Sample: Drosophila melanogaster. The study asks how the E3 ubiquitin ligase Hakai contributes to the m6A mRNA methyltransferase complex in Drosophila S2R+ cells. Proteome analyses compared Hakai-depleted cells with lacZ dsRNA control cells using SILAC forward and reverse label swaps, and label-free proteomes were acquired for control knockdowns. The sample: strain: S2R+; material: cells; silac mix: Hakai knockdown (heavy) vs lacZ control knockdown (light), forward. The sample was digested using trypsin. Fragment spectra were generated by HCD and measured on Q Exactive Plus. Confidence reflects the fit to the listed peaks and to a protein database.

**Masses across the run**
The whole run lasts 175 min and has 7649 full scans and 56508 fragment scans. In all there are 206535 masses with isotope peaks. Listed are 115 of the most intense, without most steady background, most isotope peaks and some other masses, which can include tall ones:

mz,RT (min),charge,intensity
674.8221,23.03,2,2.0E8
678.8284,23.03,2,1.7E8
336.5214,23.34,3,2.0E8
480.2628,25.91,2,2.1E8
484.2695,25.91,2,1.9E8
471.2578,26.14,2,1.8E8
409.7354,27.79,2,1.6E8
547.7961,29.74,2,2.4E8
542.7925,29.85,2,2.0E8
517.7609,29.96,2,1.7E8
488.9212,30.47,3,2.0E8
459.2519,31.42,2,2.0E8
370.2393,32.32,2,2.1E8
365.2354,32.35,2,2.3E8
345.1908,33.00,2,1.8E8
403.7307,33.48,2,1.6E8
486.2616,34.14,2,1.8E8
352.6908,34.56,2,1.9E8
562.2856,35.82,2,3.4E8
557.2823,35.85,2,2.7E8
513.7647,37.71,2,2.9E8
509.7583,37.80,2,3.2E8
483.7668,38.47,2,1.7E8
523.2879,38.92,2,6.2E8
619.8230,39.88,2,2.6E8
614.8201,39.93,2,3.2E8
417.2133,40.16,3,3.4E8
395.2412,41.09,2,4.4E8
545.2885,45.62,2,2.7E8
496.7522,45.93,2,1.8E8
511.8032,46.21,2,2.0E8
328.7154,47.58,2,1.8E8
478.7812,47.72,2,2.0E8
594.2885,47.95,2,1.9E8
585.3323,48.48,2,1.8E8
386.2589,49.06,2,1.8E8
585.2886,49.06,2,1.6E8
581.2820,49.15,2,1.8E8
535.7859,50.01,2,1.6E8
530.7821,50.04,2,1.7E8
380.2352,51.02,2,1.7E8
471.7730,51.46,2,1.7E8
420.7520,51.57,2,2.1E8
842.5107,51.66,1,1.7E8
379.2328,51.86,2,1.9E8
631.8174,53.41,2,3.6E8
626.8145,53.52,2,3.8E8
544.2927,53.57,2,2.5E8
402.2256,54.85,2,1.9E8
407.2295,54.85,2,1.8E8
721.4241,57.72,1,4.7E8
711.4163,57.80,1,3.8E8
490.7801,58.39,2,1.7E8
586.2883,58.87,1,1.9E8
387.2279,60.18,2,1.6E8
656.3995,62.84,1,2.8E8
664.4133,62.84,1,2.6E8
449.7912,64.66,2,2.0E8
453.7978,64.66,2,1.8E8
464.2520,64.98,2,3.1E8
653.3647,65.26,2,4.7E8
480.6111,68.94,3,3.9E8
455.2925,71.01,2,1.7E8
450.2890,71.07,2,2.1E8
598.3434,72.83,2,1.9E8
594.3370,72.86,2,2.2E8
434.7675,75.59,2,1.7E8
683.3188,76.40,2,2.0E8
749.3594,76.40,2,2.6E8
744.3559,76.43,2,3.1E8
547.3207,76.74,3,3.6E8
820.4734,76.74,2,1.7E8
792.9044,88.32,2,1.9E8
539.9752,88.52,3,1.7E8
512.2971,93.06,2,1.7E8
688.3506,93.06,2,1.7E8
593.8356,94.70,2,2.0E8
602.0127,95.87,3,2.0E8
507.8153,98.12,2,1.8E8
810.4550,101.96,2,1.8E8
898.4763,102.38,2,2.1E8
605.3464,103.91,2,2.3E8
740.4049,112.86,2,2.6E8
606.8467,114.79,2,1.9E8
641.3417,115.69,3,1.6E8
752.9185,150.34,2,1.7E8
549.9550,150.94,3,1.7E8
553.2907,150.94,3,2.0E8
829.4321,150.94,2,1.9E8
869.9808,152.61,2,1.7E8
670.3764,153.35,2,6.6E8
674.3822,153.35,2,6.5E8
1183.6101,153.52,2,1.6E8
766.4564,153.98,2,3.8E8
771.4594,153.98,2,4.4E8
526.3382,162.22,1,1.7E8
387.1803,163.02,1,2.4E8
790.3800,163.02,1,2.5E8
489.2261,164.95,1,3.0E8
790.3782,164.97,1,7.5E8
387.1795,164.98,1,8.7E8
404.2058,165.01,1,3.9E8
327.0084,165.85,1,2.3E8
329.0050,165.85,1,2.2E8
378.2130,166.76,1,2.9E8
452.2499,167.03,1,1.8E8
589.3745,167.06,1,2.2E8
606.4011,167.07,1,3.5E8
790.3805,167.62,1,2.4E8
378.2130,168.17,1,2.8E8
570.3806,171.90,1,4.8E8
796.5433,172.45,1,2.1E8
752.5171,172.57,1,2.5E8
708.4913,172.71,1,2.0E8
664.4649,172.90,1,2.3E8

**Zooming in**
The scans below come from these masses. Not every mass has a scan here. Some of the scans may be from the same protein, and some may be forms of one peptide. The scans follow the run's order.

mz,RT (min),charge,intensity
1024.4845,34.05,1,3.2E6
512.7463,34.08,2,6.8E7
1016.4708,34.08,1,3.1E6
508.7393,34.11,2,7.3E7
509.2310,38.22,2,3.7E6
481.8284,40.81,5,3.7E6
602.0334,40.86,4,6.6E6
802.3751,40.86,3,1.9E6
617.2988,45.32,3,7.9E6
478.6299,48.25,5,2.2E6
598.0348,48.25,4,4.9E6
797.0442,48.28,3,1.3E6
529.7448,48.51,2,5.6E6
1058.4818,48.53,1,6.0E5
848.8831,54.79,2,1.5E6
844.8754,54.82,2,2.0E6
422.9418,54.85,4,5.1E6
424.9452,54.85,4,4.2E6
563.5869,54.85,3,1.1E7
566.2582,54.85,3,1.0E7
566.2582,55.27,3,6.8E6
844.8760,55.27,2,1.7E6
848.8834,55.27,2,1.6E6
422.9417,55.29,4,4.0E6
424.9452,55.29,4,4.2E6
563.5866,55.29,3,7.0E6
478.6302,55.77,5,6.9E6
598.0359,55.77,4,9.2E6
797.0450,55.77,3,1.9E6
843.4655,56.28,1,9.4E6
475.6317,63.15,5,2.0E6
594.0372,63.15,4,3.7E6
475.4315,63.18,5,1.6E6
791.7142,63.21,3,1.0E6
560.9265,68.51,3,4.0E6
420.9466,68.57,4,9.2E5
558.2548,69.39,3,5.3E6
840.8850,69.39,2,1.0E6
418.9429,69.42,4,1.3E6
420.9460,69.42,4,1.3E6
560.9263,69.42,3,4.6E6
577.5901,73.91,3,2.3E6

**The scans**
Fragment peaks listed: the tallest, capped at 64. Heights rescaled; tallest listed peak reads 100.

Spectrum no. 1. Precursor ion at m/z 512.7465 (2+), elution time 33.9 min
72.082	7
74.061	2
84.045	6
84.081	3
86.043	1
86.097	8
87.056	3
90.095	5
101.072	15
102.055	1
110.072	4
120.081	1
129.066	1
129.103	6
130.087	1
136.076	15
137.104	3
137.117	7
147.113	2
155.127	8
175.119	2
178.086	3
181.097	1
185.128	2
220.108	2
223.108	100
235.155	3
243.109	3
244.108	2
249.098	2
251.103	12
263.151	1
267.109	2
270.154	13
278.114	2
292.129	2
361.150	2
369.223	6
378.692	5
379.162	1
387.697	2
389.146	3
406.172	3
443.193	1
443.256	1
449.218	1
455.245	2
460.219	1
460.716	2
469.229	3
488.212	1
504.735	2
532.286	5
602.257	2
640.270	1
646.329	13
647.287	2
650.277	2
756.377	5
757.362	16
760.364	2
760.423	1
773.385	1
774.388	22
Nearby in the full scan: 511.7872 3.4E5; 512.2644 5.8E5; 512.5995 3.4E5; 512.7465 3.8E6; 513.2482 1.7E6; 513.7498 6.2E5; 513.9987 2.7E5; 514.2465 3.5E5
Top hit: SYQNYVDK(+8)
Confidence: 99%
Marked peaks:
immonium V 72.082
immonium Q-NH3 84.045
immonium N 87.056
immonium Q 101.072
immonium Y 136.076
y1-H2O 137.117
y1 155.127
a2 223.108
int QN 243.109
b2 251.103
y2 270.154
int NY 278.114
int YQ 292.129
b3-H2O 361.150
y3 369.223
y6-H2O++ 378.692
b3 379.162
y6++ 387.697
int YQN 406.172
y7-H2O++ 460.219
y7-NH3++ 460.716
y7++ 469.229
y4 532.286
y5 646.329
y6-H2O 756.377
y6-NH3 757.362
y6 774.388

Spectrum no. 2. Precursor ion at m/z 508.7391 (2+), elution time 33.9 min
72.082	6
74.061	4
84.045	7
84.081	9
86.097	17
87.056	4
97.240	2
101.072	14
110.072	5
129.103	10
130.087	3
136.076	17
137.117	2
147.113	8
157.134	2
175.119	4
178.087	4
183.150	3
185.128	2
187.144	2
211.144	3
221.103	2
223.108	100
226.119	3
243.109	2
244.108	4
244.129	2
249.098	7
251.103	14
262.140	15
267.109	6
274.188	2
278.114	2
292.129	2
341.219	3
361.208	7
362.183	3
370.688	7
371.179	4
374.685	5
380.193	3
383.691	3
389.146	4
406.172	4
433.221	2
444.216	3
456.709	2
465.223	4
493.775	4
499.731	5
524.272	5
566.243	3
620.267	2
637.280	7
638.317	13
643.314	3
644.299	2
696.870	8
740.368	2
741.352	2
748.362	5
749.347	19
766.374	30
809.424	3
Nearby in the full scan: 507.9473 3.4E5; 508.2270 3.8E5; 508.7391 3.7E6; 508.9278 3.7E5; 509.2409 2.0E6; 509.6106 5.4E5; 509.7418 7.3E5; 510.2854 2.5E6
Relative to scan 1, this peptide measures about 8.01 Da lighter. The peaks in common include that scan's b2. Shifted by that mass: scan 1's y1 to 147.113, y2 to 262.140, y3 to 361.208, y4 to 524.272, y5 to 638.317.
Top hit: SYQNYVDK
Confidence: 99%
Marked peaks:
immonium V 72.082
immonium Q-NH3 84.045
immonium K-NH3 84.081
immonium N 87.056
immonium Q 101.072
y1-H2O 129.103
y1-NH3 130.087
immonium Y 136.076
y1 147.113
a2 223.108
int QN 243.109
y2-H2O 244.129
b2 251.103
y2 262.140
int NY 278.114
int YQ 292.129
y3 361.208
y6-H2O++ 374.685
y6++ 383.691
int YQN 406.172
y7-NH3++ 456.709
y7++ 465.223
parent-H2O++ 499.731
y4 524.272
y5 638.317
y6-H2O 748.362
y6-NH3 749.347
y6 766.374

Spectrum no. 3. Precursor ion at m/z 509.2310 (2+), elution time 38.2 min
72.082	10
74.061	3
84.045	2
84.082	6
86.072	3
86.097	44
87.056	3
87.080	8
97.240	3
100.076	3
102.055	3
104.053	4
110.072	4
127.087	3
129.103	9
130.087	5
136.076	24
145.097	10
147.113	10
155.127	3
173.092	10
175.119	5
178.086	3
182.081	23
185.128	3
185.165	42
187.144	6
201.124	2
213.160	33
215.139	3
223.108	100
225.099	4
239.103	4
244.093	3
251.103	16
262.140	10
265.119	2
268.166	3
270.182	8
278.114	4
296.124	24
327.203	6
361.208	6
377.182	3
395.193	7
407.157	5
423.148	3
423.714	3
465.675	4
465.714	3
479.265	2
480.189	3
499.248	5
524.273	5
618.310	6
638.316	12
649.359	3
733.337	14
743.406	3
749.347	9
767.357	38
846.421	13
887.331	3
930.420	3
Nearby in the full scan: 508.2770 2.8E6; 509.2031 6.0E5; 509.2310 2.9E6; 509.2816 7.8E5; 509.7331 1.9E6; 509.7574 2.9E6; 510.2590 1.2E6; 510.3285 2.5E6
Relative to scan 2, the neutral mass is about 0.98 Da heavier. Shared peaks include scan 2's b2, y1, y2, y3, y4 and y5. Shifted by that mass, divided by the ion's charge: scan 2's y6 to 767.357, y7++ to 465.714.
Top hit: SYQ(deam)NYVDK
Confidence: 99%
Marked peaks:
immonium V 72.082
immonium K-NH3 84.082
immonium N 87.056
y1-H2O 129.103
y1-NH3 130.087
immonium Y 136.076
y1 147.113
a2 223.108
b2 251.103
y2 262.140
y3 361.208
int NYV 377.182
int YQ(deam)N 407.157
y7++ 465.714
y4 524.273
y5 638.316
y6-H2O 749.347
y6 767.357
y7 930.420

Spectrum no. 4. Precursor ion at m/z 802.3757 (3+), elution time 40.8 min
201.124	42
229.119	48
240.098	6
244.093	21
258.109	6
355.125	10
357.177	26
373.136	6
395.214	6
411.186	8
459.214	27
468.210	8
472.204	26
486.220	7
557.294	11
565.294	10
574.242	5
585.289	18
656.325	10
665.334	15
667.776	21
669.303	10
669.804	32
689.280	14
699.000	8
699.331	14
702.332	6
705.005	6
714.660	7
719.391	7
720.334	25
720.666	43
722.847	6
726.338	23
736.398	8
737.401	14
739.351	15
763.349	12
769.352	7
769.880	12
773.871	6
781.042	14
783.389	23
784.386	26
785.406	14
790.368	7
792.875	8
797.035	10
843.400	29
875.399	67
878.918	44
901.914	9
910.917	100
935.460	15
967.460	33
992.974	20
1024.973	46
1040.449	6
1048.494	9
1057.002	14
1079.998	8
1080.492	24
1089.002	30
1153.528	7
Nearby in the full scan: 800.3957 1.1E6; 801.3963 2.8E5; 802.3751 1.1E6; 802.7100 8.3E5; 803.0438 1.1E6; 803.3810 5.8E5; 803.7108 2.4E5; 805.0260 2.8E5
Top hit: VEQDLAM(ox)GTDAEGEKIKDHM(ox)R
Confidence: 99%
Marked peaks:
a2 201.124
b2 229.119
int EQ-H2O 240.098
int QD 244.093
int EQ 258.109
int EQD-H2O 355.125
b3 357.177
int EQD 373.136
y3-CH4SO 395.214
y3 459.214
b4 472.204
int EQDL 486.220
a5 557.294
y9++ 565.294
y4 574.242
b5 585.289
b6 656.325
y11++ 665.334
y5 702.332
y12++ 722.847
y19+++ 726.338
y20+++ 769.352
parent-CH4SO+++ 781.042
y14-H2O++ 792.875
y15-CH4SO++ 843.400
y15++ 875.399
y16-CH4SO++ 878.918
y16-H2O++ 901.914
y16++ 910.917
y17-CH4SO++ 935.460
y17++ 967.460
y18-CH4SO++ 992.974
y18++ 1024.973
y19-CH4SO++ 1057.002
y19-H2O++ 1079.998
y19-NH3++ 1080.492
y19++ 1089.002
y20++ 1153.528

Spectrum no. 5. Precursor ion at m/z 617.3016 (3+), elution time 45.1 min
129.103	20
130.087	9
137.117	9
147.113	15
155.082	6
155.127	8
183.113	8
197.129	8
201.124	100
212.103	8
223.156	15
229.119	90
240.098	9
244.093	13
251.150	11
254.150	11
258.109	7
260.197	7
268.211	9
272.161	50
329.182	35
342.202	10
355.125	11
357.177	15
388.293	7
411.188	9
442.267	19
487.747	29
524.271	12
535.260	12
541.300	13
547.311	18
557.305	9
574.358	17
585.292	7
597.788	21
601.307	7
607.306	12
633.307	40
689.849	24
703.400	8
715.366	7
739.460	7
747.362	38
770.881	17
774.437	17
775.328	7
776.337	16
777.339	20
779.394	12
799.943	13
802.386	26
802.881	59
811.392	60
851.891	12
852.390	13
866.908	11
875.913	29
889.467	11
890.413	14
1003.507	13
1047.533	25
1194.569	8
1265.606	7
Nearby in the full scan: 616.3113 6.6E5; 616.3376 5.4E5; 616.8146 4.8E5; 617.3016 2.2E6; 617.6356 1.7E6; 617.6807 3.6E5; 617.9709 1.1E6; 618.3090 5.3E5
Relative to scan 4, the neutral mass is about 555.22 Da lighter. Recurring here: that scan's b2, b3 and b5. Shifted by that mass, divided by the ion's charge: that scan's y5 to 147.113 (y1 here), y15++ to 597.788 (y11++ here), y16++ to 633.307 (y12++ here), y17++ to 689.849 (y13++ here), y18++ to 747.362 (y14++ here).
Top hit: VEQDLAM(ox)GTDAEGEKIK
Confidence: 99%
Marked peaks:
y1-H2O 129.103
y1-NH3 130.087
y1 147.113
a2 201.124
b2 229.119
int EQ-H2O 240.098
int QD 244.093
int EQ 258.109
y2 260.197
a3 329.182
b3 357.177
y3 388.293
y10++ 524.271
y5 574.358
b5 585.292
y11++ 597.788
y12-CH4SO++ 601.307
y12++ 633.307
y13++ 689.849
y6 703.400
y14-CH4SO++ 715.366
y14++ 747.362
y7 774.437
y15-CH4SO++ 779.394
y15-H2O++ 802.386
y15-NH3++ 802.881
y15++ 811.392
b16++ 852.390
y16-H2O++ 866.908
y16++ 875.913
y8 889.467
y10 1047.533
y11 1194.569
y12 1265.606

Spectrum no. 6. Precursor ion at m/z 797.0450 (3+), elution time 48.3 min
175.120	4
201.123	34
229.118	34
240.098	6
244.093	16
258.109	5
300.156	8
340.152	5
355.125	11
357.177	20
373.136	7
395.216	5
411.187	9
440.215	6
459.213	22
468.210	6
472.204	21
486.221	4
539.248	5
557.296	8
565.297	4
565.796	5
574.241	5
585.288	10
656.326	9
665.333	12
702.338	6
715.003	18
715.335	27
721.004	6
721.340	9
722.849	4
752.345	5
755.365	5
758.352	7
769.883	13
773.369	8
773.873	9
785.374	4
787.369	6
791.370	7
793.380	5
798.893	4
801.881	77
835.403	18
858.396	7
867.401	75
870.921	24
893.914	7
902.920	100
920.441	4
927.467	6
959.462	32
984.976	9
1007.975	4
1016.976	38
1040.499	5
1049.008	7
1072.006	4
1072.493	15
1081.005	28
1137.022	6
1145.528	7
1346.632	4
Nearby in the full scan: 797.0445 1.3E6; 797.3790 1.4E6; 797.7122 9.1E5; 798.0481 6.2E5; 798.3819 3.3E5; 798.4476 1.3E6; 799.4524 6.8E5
Compared with scan 4, the neutral mass is about 15.99 Da lighter. Recurring here: that scan's b5, b6, y3, y4, y5, y9++, y11++ and y12++. Moved by the same mass, divided by the ion's charge: scan 4's y15++ to 867.401, y16++ to 902.920, y17++ to 959.462, y18++ to 1016.976, y19++ to 1081.005.
Top hit: VEQDLAMGTDAEGEKIKDHM(ox)R
Confidence: 99%
Marked peaks:
y1 175.120
a2 201.123
b2 229.118
int EQ-H2O 240.098
int QD 244.093
int EQ 258.109
int DLA 300.156
b3-NH3 340.152
int EQD-H2O 355.125
b3 357.177
int EQD 373.136
y3-CH4SO 395.216
y3 459.213
b4 472.204
int EQDL 486.221
a5 557.296
y9++ 565.297
y9++ isotope 565.796
y4 574.241
b5 585.288
b6 656.326
y11++ 665.333
y5 702.338
y19+++ 721.004
y19+++ isotope 721.340
y12++ 722.849
y14-CH4SO++ 769.883
y13++ 773.369
y13++ isotope 773.873
b7 787.369
parent-NH3+++ 791.370
y14++ 801.881
y15-CH4SO++ 835.403
y15-H2O++ 858.396
y15++ 867.401
y16-CH4SO++ 870.921
y16-H2O++ 893.914
y16++ 902.920
y17-CH4SO++ 927.467
y17++ 959.462
y18-CH4SO++ 984.976
y18-H2O++ 1007.975
y18++ 1016.976
y19-CH4SO++ 1049.008
y19-H2O++ 1072.006
y19-NH3++ 1072.493
y19++ 1081.005
y20-NH3++ 1137.022
y20++ 1145.528

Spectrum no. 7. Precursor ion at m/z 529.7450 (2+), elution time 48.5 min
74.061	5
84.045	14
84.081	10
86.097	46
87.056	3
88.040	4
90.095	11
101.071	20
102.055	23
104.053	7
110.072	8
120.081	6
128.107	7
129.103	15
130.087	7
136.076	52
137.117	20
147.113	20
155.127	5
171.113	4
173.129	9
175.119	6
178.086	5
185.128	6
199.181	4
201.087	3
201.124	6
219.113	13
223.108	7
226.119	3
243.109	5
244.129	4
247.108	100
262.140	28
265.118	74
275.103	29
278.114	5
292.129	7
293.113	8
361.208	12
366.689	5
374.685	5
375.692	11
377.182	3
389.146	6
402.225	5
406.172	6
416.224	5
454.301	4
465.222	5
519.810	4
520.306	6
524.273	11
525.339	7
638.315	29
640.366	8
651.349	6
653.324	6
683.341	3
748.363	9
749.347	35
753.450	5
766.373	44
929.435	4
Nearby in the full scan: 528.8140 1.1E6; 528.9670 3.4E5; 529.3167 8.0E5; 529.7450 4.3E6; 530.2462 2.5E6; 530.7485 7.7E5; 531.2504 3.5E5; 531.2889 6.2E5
Relative to scan 2, the neutral mass is about 42.01 Da heavier. Shared peaks include that scan's y1, y2, y3, y4, y5, y6 and y7++. Moved by the same mass: that scan's b2 to 293.113.
Top hit: (ac)-SYQNYVDK
Confidence: 85%
Alternative assignments: something unlisted [15%]
Marked peaks:
immonium Q-NH3 84.045
immonium K-NH3 84.081
immonium N 87.056
immonium D 88.040
immonium Q 101.071
a1 102.055
y1-H2O 129.103
y1-NH3 130.087
immonium Y 136.076
y1 147.113
int QN 243.109
y2-H2O 244.129
y2 262.140
a2 265.118
b2-H2O 275.103
int NY 278.114
int YQ 292.129
b2 293.113
y3 361.208
y6-H2O++ 374.685
int NYV 377.182
int YQN 406.172
y7++ 465.222
y4 524.273
y5 638.315
y6-H2O 748.363
y6-NH3 749.347
y6 766.373
y7 929.435

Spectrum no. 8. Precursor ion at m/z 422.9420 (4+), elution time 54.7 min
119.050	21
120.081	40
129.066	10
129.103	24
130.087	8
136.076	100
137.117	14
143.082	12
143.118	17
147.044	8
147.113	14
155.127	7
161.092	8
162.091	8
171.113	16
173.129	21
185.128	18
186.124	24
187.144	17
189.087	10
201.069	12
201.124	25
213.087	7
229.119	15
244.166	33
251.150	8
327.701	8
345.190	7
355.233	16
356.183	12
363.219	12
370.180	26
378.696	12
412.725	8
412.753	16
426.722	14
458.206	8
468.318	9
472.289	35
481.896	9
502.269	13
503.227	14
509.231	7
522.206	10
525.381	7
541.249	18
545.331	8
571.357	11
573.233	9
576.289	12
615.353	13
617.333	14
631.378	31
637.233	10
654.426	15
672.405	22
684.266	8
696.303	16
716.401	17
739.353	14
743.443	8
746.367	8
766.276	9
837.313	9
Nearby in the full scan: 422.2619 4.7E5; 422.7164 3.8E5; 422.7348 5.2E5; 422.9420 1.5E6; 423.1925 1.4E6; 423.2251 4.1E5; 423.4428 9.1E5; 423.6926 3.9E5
Top hit: YSTHLHLAEDC(nem)M(ox)K
Confidence: 99%
Marked peaks:
y1-H2O 129.103
y1-NH3 130.087
immonium Y 136.076
y1 147.113
b6++ 370.180
b7++ 426.722
y3-CH4SO 458.206
y12+++ 509.231
y3 522.206
y4-CH4SO 573.233
y4 637.233
b6 739.353
y5 766.276
y6 837.313

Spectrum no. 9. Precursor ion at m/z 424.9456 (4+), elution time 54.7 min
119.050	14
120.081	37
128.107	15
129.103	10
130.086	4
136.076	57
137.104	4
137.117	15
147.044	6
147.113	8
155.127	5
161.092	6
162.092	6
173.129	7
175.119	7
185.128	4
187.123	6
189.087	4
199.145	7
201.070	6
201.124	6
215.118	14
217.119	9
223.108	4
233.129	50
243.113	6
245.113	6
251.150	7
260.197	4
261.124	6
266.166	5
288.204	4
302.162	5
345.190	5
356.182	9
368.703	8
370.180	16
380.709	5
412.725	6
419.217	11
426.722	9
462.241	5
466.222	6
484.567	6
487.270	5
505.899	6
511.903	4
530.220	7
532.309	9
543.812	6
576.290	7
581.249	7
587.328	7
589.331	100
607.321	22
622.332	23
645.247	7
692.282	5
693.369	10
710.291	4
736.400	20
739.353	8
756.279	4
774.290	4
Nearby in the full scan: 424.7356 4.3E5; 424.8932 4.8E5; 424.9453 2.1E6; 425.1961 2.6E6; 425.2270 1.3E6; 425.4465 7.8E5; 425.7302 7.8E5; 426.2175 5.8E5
Compared with scan 8, the neutral mass is about 8.01 Da heavier. Recurring here: that scan's b6, b6++ and b7++. Shifted by that mass, divided by the ion's charge: that scan's y1 to 155.127, y3 to 530.220, y4 to 645.247, y5 to 774.290, y12+++ to 511.903.
Top hit: YSTHLHLAEDC(nem)M(ox)K(+8)
Confidence: 95%
Marked peaks:
immonium Y 136.076
y1-H2O 137.117
y1 155.127
a2 223.108
y2 302.162
b6++ 370.180
b7++ 426.722
b8++ 462.241
y3-CH4SO 466.222
y12+++ 511.903
y3 530.220
y4-CH4SO 581.249
y4 645.247
y5-CH4SO 710.291
b6 739.353
y5-H2O 756.279
y5 774.290

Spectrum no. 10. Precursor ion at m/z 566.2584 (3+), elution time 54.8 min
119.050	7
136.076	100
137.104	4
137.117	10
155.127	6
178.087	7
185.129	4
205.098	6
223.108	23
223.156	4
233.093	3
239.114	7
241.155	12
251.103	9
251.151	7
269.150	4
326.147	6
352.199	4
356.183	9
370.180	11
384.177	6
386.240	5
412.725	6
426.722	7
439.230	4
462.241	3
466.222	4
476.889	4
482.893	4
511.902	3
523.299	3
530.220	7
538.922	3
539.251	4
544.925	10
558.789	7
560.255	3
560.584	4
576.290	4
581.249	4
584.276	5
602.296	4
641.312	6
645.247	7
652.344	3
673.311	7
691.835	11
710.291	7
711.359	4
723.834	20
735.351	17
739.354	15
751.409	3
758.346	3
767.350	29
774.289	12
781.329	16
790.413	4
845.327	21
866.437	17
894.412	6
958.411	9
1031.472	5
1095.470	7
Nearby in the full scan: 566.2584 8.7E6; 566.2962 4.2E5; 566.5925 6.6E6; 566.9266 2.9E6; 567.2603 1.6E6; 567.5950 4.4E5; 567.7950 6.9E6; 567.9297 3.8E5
The same neutral mass as scan 9, in a different charge state and at about the same time. Recurring here: scan 9's b6++, b7++, b8++, y1, y3, y4, y5 and y12+++.
Top hit: YSTHLHLAEDC(nem)M(ox)K(+8)
Confidence: 99%
Marked peaks:
immonium Y 136.076
y1-H2O 137.117
y1 155.127
int LA 185.129
a2 223.108
int HL-CO 223.156
b2-H2O 233.093
int TH 239.114
b2 251.103
int HL 251.151
int STH 326.147
int THL 352.199
b6++ 370.180
b7++ 426.722
int STHL 439.230
b8++ 462.241
y3-CH4SO 466.222
y11+++ 482.893
y12+++ 511.902
y3 530.220
parent-CH4SO+++ 544.925
parent-H2O+++ 560.255
parent-NH3+++ 560.584
y4-CH4SO 581.249
b10++ 584.276
b5 602.296
y10-CH4SO++ 641.312
y4 645.247
y10++ 673.311
y11-CH4SO++ 691.835
y5-CH4SO 710.291
a6 711.359
y11++ 723.834
y12-CH4SO++ 735.351
b6 739.354
y12-H2O++ 758.346
y12++ 767.350
y5 774.289
y6-CH4SO 781.329
y6 845.327
y7-CH4SO 894.412
y7 958.411
y8-CH4SO 1031.472
y8 1095.470

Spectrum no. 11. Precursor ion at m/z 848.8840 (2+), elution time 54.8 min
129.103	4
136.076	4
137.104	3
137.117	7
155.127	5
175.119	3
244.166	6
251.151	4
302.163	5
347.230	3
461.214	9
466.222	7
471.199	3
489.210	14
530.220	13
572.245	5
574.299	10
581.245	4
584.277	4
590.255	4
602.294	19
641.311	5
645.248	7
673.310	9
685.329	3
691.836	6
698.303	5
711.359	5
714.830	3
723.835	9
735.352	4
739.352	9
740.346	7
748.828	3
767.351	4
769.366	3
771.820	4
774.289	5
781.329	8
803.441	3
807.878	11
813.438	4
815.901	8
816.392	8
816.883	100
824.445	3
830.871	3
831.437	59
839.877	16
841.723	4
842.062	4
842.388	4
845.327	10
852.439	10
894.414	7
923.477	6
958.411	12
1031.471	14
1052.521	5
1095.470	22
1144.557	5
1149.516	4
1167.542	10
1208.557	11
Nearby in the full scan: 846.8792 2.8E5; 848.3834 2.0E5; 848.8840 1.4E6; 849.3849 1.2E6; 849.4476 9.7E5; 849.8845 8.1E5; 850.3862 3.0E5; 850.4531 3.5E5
The same neutral mass as scan 10, in a different charge state and at about the same time. Shared peaks include that scan's y4, y5, y6, y7, y8, y10++, y11++ and y12++.
Top hit: YSTHLHLAEDC(nem)M(ox)K(+8)
Confidence: 99%
Marked peaks:
immonium Y 136.076
y1-H2O 137.117
y1 155.127
y2 302.163
a4 461.214
y3-CH4SO 466.222
b4-H2O 471.199
b4 489.210
y3 530.220
a5 574.299
y4-CH4SO 581.245
b10++ 584.277
b5 602.294
y10-CH4SO++ 641.311
y4 645.248
y10++ 673.310
y11-CH4SO++ 691.836
b11++ 698.303
a6 711.359
y11-H2O++ 714.830
y11++ 723.835
y12-CH4SO++ 735.352
b6 739.352
y12++ 767.351
b12++ 771.820
y5 774.289
y6-CH4SO 781.329
parent-CH4SO++ 816.883
a7 824.445
parent-H2O++ 839.877
y6 845.327
b7 852.439
y7-CH4SO 894.414
b8 923.477
y7 958.411
y8-CH4SO 1031.471
b9 1052.521
y8 1095.470
y9-CH4SO 1144.557
b10 1167.542
y9 1208.557

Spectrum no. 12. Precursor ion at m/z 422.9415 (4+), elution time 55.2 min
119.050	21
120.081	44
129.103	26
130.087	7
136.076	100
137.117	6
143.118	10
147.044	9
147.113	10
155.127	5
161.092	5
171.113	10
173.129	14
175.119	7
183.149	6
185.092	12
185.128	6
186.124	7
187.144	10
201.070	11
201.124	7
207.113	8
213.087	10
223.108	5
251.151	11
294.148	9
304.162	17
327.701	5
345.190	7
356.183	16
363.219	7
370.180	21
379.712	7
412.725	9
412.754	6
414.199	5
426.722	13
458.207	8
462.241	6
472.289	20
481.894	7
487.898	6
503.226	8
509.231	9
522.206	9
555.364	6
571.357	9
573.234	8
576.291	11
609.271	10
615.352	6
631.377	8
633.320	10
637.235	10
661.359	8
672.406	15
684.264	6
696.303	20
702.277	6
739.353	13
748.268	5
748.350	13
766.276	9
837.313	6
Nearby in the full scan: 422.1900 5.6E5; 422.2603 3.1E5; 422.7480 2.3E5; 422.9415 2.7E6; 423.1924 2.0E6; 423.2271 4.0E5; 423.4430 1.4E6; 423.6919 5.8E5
The same precursor as scan 8 and at about the same time. Recurring here: scan 8's b6++, b7++, y1, y3, y4, y5, y6 and y12+++.
Top hit: YSTHLHLAEDC(nem)M(ox)K
Confidence: 99%
Marked peaks:
y1-H2O 129.103
y1-NH3 130.087
immonium Y 136.076
y1 147.113
a2 223.108
y2 294.148
b6++ 370.180
b7++ 426.722
y3-CH4SO 458.207
b8++ 462.241
y12+++ 509.231
y3 522.206
y4-CH4SO 573.234
y4 637.235
y5-CH4SO 702.277
b6 739.353
y5-H2O 748.268
y5 766.276
y6 837.313

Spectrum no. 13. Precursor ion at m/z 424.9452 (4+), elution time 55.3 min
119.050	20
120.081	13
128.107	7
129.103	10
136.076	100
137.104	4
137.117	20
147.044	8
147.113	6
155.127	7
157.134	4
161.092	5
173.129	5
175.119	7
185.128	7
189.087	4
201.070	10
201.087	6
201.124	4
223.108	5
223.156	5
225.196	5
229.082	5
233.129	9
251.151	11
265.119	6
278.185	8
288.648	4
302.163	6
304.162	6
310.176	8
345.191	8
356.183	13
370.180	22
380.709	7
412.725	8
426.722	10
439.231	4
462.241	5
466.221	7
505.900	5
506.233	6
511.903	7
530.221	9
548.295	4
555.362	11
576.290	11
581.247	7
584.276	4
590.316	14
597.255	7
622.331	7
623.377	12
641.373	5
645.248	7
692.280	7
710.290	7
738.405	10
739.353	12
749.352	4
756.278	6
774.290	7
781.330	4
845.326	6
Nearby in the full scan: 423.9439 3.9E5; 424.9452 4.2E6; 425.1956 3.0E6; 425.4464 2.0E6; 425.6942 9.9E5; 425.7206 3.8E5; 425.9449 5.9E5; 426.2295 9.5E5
Same precursor as scan 9. Shared peaks include scan 9's b7++, b8++, y1, y2, y3, y4, y5 and y12+++.
Top hit: YSTHLHLAEDC(nem)M(ox)K(+8)
Confidence: 99%
Marked peaks:
immonium Y 136.076
y1-H2O 137.117
y1 155.127
a2 223.108
y2 302.163
b6++ 370.180
b7++ 426.722
int STHL 439.231
b8++ 462.241
y3-CH4SO 466.221
y12+++ 511.903
y3 530.221
y4-CH4SO 581.247
b10++ 584.276
y4 645.248
y5-CH4SO 710.290
b6 739.353
y5-H2O 756.278
y5 774.290
y6-CH4SO 781.330
y6 845.326

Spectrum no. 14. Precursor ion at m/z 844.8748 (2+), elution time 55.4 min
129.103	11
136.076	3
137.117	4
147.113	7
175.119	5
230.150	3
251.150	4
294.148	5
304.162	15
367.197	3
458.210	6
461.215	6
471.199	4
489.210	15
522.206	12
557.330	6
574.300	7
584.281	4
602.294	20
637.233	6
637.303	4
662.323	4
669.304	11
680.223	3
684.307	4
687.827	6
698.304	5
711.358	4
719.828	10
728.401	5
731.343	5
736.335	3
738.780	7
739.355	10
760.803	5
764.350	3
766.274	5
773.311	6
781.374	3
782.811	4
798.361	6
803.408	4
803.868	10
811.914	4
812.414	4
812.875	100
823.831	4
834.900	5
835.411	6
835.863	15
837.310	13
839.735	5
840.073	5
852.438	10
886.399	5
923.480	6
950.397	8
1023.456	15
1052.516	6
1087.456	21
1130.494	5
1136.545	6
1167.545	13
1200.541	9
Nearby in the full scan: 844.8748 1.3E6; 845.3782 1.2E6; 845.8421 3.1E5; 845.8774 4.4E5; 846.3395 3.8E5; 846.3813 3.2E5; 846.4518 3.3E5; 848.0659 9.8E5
Same neutral mass as scan 12, at another charge and at about the same time. The peaks in common include that scan's b6, y1, y2, y3, y4, y5 and y6.
Top hit: YSTHLHLAEDC(nem)M(ox)K
Confidence: 99%
Marked peaks:
y1-H2O 129.103
immonium Y 136.076
y1 147.113
y2-CH4SO 230.150
int HL 251.150
y2 294.148
y3-CH4SO 458.210
a4 461.215
b4-H2O 471.199
b4 489.210
y3 522.206
a5 574.300
b10++ 584.281
b5 602.294
y4 637.233
y10-CH4SO++ 637.303
y10++ 669.304
y11-CH4SO++ 687.827
b11++ 698.304
a6 711.358
y11++ 719.828
b6 739.355
y5 766.274
y6-CH4SO 773.311
parent-CH4SO++ 812.875
parent-H2O++ 835.863
y6 837.310
b7 852.438
y7-CH4SO 886.399
b8 923.480
y7 950.397
y8-CH4SO 1023.456
b9 1052.516
y8 1087.456
y9-CH4SO 1136.545
b10 1167.545
y9 1200.541

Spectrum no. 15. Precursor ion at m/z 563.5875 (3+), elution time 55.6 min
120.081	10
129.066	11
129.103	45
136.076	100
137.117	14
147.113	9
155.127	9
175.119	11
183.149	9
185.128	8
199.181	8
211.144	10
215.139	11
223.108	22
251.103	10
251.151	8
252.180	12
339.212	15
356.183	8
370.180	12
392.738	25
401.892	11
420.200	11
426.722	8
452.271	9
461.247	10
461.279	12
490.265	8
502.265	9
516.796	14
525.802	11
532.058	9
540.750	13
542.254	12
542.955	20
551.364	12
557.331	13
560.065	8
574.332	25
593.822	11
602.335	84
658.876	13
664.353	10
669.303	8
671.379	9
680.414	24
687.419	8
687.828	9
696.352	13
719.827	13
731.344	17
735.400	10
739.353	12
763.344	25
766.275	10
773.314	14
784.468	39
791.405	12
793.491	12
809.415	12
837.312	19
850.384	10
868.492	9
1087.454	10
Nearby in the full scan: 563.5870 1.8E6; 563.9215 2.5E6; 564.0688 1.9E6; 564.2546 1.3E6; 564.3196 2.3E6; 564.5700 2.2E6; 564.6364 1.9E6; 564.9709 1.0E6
Same neutral mass as scan 8, in a different charge state. Recurring here: that scan's b6, b6++, b7++, y1, y5 and y6.
Top hit: YSTHLHLAEDC(nem)M(ox)K
Confidence: 99%
Marked peaks:
y1-H2O 129.103
immonium Y 136.076
y1 147.113
a2 223.108
b2 251.103
b6++ 370.180
b7++ 426.722
parent-CH4SO+++ 542.254
y10++ 669.303
y11-CH4SO++ 687.828
y11++ 719.827
y12-CH4SO++ 731.344
b6 739.353
y12++ 763.344
y5 766.275
y6-CH4SO 773.314
y6 837.312
y8 1087.454

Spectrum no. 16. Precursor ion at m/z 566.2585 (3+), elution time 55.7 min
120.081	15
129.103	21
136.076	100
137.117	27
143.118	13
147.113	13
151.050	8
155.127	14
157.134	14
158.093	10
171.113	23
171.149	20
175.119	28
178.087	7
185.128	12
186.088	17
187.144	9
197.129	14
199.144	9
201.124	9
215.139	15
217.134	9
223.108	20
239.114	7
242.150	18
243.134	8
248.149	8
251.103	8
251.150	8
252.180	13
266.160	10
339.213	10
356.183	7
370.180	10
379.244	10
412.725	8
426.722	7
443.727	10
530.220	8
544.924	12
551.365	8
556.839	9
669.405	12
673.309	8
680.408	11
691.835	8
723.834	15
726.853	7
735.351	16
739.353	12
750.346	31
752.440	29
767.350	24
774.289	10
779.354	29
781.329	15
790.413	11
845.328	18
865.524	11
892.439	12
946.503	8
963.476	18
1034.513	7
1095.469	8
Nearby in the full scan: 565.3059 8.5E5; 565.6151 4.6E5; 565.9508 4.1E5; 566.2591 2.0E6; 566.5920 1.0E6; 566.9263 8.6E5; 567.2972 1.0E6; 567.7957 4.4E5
The same neutral mass as scan 11, at another charge. The peaks in common include scan 11's y1, y3, y5, y6, y8, y10++, y11++ and y12++.
Top hit: YSTHLHLAEDC(nem)M(ox)K(+8)
Confidence: 99%
Marked peaks:
immonium Y 136.076
y1-H2O 137.117
y1 155.127
a2 223.108
b2 251.103
b6++ 370.180
b7++ 426.722
y3 530.220
parent-CH4SO+++ 544.924
y10++ 673.309
y11-CH4SO++ 691.835
y11++ 723.834
y12-CH4SO++ 735.351
b6 739.353
y12++ 767.350
y5 774.289
y6-CH4SO 781.329
y6 845.328
b9-H2O 1034.513
y8 1095.469

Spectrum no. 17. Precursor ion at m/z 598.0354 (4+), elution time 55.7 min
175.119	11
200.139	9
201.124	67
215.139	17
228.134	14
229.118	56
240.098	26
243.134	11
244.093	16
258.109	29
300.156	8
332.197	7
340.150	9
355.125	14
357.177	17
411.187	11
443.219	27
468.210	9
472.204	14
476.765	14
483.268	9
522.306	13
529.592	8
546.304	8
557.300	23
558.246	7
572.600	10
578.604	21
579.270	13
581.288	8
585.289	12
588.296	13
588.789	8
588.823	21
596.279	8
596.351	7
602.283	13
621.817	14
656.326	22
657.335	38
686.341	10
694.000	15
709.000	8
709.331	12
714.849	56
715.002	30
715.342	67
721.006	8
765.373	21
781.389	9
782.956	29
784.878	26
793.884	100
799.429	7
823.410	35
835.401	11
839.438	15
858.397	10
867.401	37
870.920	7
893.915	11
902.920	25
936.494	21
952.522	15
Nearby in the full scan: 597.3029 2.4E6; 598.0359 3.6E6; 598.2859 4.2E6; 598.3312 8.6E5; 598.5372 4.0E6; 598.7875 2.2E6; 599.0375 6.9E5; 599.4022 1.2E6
Same neutral mass as scan 6, at another charge, but 7 min later. A modification may sit on another residue here, which would move the fragments between the two sites. Shared peaks include that scan's b3, b4, b5, b6, y1, y15++, y16++ and y19+++.
Top hit: VEQDLAM(ox)GTDAEGEKIKDHMR
Confidence: 99%
Marked peaks:
y1 175.119
a2 201.124
b2 229.118
int EQ-H2O 240.098
int QD 244.093
int EQ 258.109
int DLA 300.156
b3-NH3 340.150
b3 357.177
y3 443.219
b4 472.204
y14+++ 529.592
y9++ 557.300
y4 558.246
y15+++ 578.604
b5 585.289
y16+++ 602.283
y10++ 621.817
b6 656.326
y11++ 657.335
y5 686.341
y12++ 714.849
y19+++ 721.006
y13++ 765.373
y14-H2O++ 784.878
y14++ 793.884
y6 799.429
y15-CH4SO++ 835.401
y15-H2O++ 858.397
y15++ 867.401
y16-CH4SO++ 870.920
y16-H2O++ 893.915
y16++ 902.920

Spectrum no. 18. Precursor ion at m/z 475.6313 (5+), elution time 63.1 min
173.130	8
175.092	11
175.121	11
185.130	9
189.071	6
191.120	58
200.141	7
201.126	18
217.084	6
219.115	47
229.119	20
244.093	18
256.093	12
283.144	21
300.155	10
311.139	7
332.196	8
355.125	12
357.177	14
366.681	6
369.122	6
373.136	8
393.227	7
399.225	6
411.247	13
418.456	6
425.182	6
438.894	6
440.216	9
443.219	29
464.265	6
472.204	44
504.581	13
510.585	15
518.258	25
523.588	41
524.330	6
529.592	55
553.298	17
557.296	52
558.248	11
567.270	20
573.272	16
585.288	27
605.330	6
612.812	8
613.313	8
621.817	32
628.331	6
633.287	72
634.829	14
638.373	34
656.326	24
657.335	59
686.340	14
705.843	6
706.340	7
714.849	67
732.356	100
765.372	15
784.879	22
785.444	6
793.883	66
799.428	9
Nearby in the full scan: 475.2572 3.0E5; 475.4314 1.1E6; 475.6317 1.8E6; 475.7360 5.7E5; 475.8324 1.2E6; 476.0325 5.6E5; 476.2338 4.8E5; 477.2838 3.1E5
Top hit: VEQDLAMGTDAEGEKIKDHMR at M+1
Confidence: 99%
Marked peaks:
y1 175.121
int LA 185.130
int MG 189.071
a2 201.126
int TD 217.084
b2 229.119
int QD 244.093
int DLA 300.155
int EQD-H2O 355.125
b3 357.177
int EQD 373.136
y3 443.219
y7++ 464.265
b4 472.204
y13+++ 510.585
y14+++ 529.592
y9++ 557.296
y4 558.248
y15+++ 573.272
b5 585.288
y10-H2O++ 612.812
y10-H2O++ isotope 613.313
y10++ 621.817
a6 628.331
b6 656.326
y11++ 657.335
y5 686.340
y12-H2O++ 705.843
y12-NH3++ 706.340
y12++ 714.849
y13++ 765.372
y14-H2O++ 784.879
y14++ 793.883
y6 799.428

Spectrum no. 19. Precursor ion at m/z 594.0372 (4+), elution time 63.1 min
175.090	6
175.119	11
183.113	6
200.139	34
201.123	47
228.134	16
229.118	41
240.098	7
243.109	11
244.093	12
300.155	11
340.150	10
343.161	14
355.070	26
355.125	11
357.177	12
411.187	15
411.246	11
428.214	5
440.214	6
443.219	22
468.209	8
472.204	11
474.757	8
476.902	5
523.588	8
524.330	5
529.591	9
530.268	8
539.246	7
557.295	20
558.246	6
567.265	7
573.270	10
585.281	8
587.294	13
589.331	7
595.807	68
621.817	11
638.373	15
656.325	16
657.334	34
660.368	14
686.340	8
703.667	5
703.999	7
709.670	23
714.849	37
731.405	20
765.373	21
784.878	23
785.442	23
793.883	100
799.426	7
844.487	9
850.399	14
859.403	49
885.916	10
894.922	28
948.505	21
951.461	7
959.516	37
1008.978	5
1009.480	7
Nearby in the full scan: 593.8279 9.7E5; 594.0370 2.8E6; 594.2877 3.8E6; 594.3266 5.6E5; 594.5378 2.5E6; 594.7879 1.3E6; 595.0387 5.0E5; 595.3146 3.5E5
Compared with scan 17, this peptide measures about 15.99 Da lighter. The peaks in common include scan 17's y6, y9++, y10++, y11++, y12++, y13++, y14++ and y14+++. Moved by the same mass, divided by the ion's charge: that scan's y15++ to 859.403, y15+++ to 573.270, y16++ to 894.922.
Top hit: VEQDLAMGTDAEGEKIKDHMR
Confidence: 99%
Marked peaks:
y1 175.119
a2 201.123
b2 229.118
int QD 244.093
int DLA 300.155
b3-NH3 340.150
b3 357.177
int QDLA 428.214
y3 443.219
b4 472.204
y12+++ 476.902
y14+++ 529.591
y9++ 557.295
y4 558.246
y15+++ 573.270
y10++ 621.817
b6 656.325
y11++ 657.334
y5 686.340
y12++ 714.849
y13++ 765.373
y14-H2O++ 784.878
y14++ 793.883
y6 799.426
y15-H2O++ 850.399
y15++ 859.403
y16-H2O++ 885.916
y16++ 894.922
y17++ 951.461
y18++ 1008.978
y18++ isotope 1009.480
Probable second peptide in the scan: NIDLAASVQQK (2+), giving b2 228.134, b3 343.161, y5 589.331, y6 660.368, y7 731.405, y8 844.487, y9 959.516

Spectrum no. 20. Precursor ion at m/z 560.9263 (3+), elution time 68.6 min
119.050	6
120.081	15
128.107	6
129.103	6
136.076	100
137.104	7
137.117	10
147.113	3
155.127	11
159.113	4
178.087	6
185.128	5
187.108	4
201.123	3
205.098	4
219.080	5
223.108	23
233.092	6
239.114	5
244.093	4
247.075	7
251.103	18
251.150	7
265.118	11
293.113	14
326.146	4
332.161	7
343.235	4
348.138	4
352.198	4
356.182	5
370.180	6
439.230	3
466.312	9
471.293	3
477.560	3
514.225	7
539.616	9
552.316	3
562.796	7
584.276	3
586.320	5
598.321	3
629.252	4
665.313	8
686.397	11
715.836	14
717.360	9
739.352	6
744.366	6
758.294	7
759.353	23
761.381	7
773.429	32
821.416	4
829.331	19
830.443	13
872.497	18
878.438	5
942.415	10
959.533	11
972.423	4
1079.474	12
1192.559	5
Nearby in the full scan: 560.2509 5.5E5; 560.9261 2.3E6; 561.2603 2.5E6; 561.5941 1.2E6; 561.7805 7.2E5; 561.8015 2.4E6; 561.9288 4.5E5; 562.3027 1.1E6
Compared with scan 13, this peptide measures about 15.99 Da lighter. Shared peaks include that scan's b6, b6++, b10++ and y1. Shifted by that mass: scan 13's y3 to 514.225, y4 to 629.252, y5 to 758.294, y6 to 829.331.
Top hit: YSTHLHLAEDC(nem)MK(+8)
Confidence: 99%
Marked peaks:
immonium Y 136.076
y1-H2O 137.117
y1 155.127
int LA 185.128
a2 223.108
b2-H2O 233.092
int TH 239.114
b2 251.103
int HL 251.150
int STH 326.146
int THL 352.198
b6++ 370.180
int STHL 439.230
y11+++ 477.560
y3 514.225
b10++ 584.276
y4 629.252
y10++ 665.313
y11++ 715.836
b6 739.352
y5 758.294
y12++ 759.353
y6 829.331
y7 942.415
y8 1079.474
y9 1192.559

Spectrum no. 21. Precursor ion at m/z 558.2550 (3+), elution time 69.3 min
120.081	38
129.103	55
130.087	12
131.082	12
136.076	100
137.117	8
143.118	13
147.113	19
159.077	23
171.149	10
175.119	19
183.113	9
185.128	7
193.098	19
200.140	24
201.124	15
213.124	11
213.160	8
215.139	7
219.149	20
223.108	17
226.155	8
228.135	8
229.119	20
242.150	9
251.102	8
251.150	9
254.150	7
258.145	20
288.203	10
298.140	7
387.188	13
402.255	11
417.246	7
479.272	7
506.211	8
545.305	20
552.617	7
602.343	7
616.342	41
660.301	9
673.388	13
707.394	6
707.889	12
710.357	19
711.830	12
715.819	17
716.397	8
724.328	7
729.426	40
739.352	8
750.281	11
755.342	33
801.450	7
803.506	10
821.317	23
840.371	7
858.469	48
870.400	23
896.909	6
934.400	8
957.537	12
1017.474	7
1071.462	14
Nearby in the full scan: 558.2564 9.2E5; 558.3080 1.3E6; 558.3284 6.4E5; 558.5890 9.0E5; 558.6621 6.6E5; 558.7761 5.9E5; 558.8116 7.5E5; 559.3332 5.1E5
Against scan 20, the neutral mass is about 8.01 Da lighter. The peaks in common include that scan's b2 and b6. Moved by the same mass: that scan's y1 to 147.113, y3 to 506.211, y5 to 750.281, y6 to 821.317, y7 to 934.400.
Top hit: YSTHLHLAEDC(nem)MK
Confidence: 99%
Marked peaks:
y1-H2O 129.103
y1-NH3 130.087
immonium Y 136.076
y1 147.113
a2 223.108
b2 251.102
y3 506.211
y11++ 711.830
b6 739.352
y5 750.281
y12++ 755.342
y6 821.317
y7 934.400
y8 1071.462

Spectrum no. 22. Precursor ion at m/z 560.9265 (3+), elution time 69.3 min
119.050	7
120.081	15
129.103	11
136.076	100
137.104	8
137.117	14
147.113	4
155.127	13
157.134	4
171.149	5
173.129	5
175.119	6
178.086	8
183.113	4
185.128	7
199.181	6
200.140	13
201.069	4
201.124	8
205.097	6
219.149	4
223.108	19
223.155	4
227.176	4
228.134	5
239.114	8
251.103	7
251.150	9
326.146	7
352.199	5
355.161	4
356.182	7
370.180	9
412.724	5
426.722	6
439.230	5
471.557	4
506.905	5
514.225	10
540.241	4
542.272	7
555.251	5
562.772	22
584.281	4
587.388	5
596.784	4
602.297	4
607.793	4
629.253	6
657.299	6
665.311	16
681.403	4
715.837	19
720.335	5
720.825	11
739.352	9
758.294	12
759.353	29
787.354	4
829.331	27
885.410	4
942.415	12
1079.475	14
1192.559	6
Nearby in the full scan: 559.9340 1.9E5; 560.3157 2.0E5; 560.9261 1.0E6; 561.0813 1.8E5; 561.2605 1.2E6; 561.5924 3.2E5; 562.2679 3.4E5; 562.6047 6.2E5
The same precursor as scan 20. Shared peaks include scan 20's y5, y6, y7, y8, y9, y10++, y11++ and y12++.
Top hit: YSTHLHLAEDC(nem)MK(+8)
Confidence: 99%
Marked peaks:
immonium Y 136.076
y1-H2O 137.117
y1 155.127
int LA-CO 157.134
int LA 185.128
a2 223.108
int HL-CO 223.155
int TH 239.114
b2 251.103
int HL 251.150
int STH 326.146
int THL 352.199
b6++ 370.180
b7++ 426.722
int STHL 439.230
y3 514.225
y8++ 540.241
parent-NH3+++ 555.251
b10++ 584.281
y9++ 596.784
b5 602.297
y4 629.253
y10++ 665.311
y11++ 715.837
b6 739.352
y5 758.294
y12++ 759.353
y6 829.331
y7 942.415
y8 1079.475
y9 1192.559

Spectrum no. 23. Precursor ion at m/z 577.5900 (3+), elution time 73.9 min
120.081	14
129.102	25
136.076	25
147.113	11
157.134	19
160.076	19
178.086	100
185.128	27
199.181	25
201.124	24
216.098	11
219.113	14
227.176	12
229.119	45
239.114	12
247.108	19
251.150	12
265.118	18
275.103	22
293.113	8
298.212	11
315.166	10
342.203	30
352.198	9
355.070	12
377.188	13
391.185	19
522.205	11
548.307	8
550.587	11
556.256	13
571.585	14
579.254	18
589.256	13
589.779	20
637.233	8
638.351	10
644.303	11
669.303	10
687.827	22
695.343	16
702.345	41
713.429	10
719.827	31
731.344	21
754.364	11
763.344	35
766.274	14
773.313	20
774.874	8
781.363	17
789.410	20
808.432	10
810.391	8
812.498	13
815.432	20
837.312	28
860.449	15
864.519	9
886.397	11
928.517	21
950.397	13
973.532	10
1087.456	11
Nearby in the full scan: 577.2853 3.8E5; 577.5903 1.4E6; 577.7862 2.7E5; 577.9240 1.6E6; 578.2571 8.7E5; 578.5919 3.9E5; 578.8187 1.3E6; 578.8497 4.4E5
Against scan 15, this peptide measures about 42.01 Da heavier. Shared peaks include scan 15's y1, y5, y6, y8, y10++, y11++ and y12++. Moved by the same mass, divided by the ion's charge: scan 15's b2 to 293.113, b6 to 781.363, b6++ to 391.185.
Top hit: (ac)-YSTHLHLAEDC(nem)M(ox)K
Confidence: 85%
Alternative assignments: something unlisted [15%]
Marked peaks:
y1-H2O 129.102
immonium Y 136.076
y1 147.113
a1 178.086
a2 265.118
b2-H2O 275.103
b2 293.113
int THL 352.198
b6++ 391.185
y3 522.205
parent-CH4SO+++ 556.256
parent-H2O+++ 571.585
y4 637.233
b5 644.303
y10++ 669.303
y11-CH4SO++ 687.827
y11++ 719.827
y12-CH4SO++ 731.344
y12++ 763.344
y5 766.274
y6-CH4SO 773.313
b6 781.363
y6 837.312
y7-CH4SO 886.397
y7 950.397
y8 1087.456

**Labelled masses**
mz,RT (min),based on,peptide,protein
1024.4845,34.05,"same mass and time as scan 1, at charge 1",SYQNYVDK(+8),Rop
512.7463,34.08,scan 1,SYQNYVDK(+8),Rop
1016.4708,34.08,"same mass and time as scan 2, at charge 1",SYQNYVDK,Rop
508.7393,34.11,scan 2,SYQNYVDK,Rop
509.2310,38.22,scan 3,SYQ(deam)NYVDK,Rop
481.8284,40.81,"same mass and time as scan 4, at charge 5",VEQDLAM(ox)GTDAEGEKIKDHM(ox)R,Rop
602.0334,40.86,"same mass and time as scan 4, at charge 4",VEQDLAM(ox)GTDAEGEKIKDHM(ox)R,Rop
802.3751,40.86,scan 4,VEQDLAM(ox)GTDAEGEKIKDHM(ox)R,Rop
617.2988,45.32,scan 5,VEQDLAM(ox)GTDAEGEKIK,Rop
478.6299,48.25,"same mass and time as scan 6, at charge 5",VEQDLAMGTDAEGEKIKDHM(ox)R,Rop
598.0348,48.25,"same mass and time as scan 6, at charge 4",VEQDLAMGTDAEGEKIKDHM(ox)R,Rop
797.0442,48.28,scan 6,VEQDLAMGTDAEGEKIKDHM(ox)R,Rop
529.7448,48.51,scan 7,(ac)-SYQNYVDK,Rop
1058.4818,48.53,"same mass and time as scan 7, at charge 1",(ac)-SYQNYVDK,Rop
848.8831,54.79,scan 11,YSTHLHLAEDC(nem)M(ox)K(+8),Rop
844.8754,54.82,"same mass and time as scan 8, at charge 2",YSTHLHLAEDC(nem)M(ox)K,Rop
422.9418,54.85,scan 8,YSTHLHLAEDC(nem)M(ox)K,Rop
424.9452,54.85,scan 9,YSTHLHLAEDC(nem)M(ox)K(+8),Rop
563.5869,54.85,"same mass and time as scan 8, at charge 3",YSTHLHLAEDC(nem)M(ox)K,Rop
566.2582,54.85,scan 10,YSTHLHLAEDC(nem)M(ox)K(+8),Rop
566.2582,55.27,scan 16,YSTHLHLAEDC(nem)M(ox)K(+8),Rop
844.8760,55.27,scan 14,YSTHLHLAEDC(nem)M(ox)K,Rop
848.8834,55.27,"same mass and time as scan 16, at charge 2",YSTHLHLAEDC(nem)M(ox)K(+8),Rop
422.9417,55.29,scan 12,YSTHLHLAEDC(nem)M(ox)K,Rop
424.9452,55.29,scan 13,YSTHLHLAEDC(nem)M(ox)K(+8),Rop
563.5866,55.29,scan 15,YSTHLHLAEDC(nem)M(ox)K,Rop
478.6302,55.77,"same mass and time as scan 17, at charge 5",VEQDLAM(ox)GTDAEGEKIKDHMR,Rop
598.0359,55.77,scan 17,VEQDLAM(ox)GTDAEGEKIKDHMR,Rop
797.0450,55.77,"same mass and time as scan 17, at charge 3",VEQDLAM(ox)GTDAEGEKIKDHMR,Rop
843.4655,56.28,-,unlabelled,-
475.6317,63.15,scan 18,VEQDLAMGTDAEGEKIKDHMR at M+1,Rop
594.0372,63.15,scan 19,VEQDLAMGTDAEGEKIKDHMR,Rop
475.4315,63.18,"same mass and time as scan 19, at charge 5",VEQDLAMGTDAEGEKIKDHMR,Rop
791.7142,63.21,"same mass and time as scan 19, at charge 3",VEQDLAMGTDAEGEKIKDHMR,Rop
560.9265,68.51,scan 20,YSTHLHLAEDC(nem)MK(+8),Rop
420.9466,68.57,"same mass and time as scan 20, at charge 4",YSTHLHLAEDC(nem)MK(+8),Rop
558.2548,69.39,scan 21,YSTHLHLAEDC(nem)MK,Rop
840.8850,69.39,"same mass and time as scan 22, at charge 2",YSTHLHLAEDC(nem)MK(+8),Rop
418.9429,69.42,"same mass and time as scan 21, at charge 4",YSTHLHLAEDC(nem)MK,Rop
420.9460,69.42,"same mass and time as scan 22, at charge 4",YSTHLHLAEDC(nem)MK(+8),Rop
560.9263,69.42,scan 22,YSTHLHLAEDC(nem)MK(+8),Rop
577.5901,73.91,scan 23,(ac)-YSTHLHLAEDC(nem)M(ox)K,Rop

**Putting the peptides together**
- Scans 1, 2, 3, 4, 5, 6, 7, 8, 9, 10, 11, 12, 13, 14, 15, 16, 17, 18, 19, 20, 21, 22 and 23: 4 peptides of Protein ROP (Rop, Q07327). These scans cover residues 353-373 and 377-397 of its 597 residues.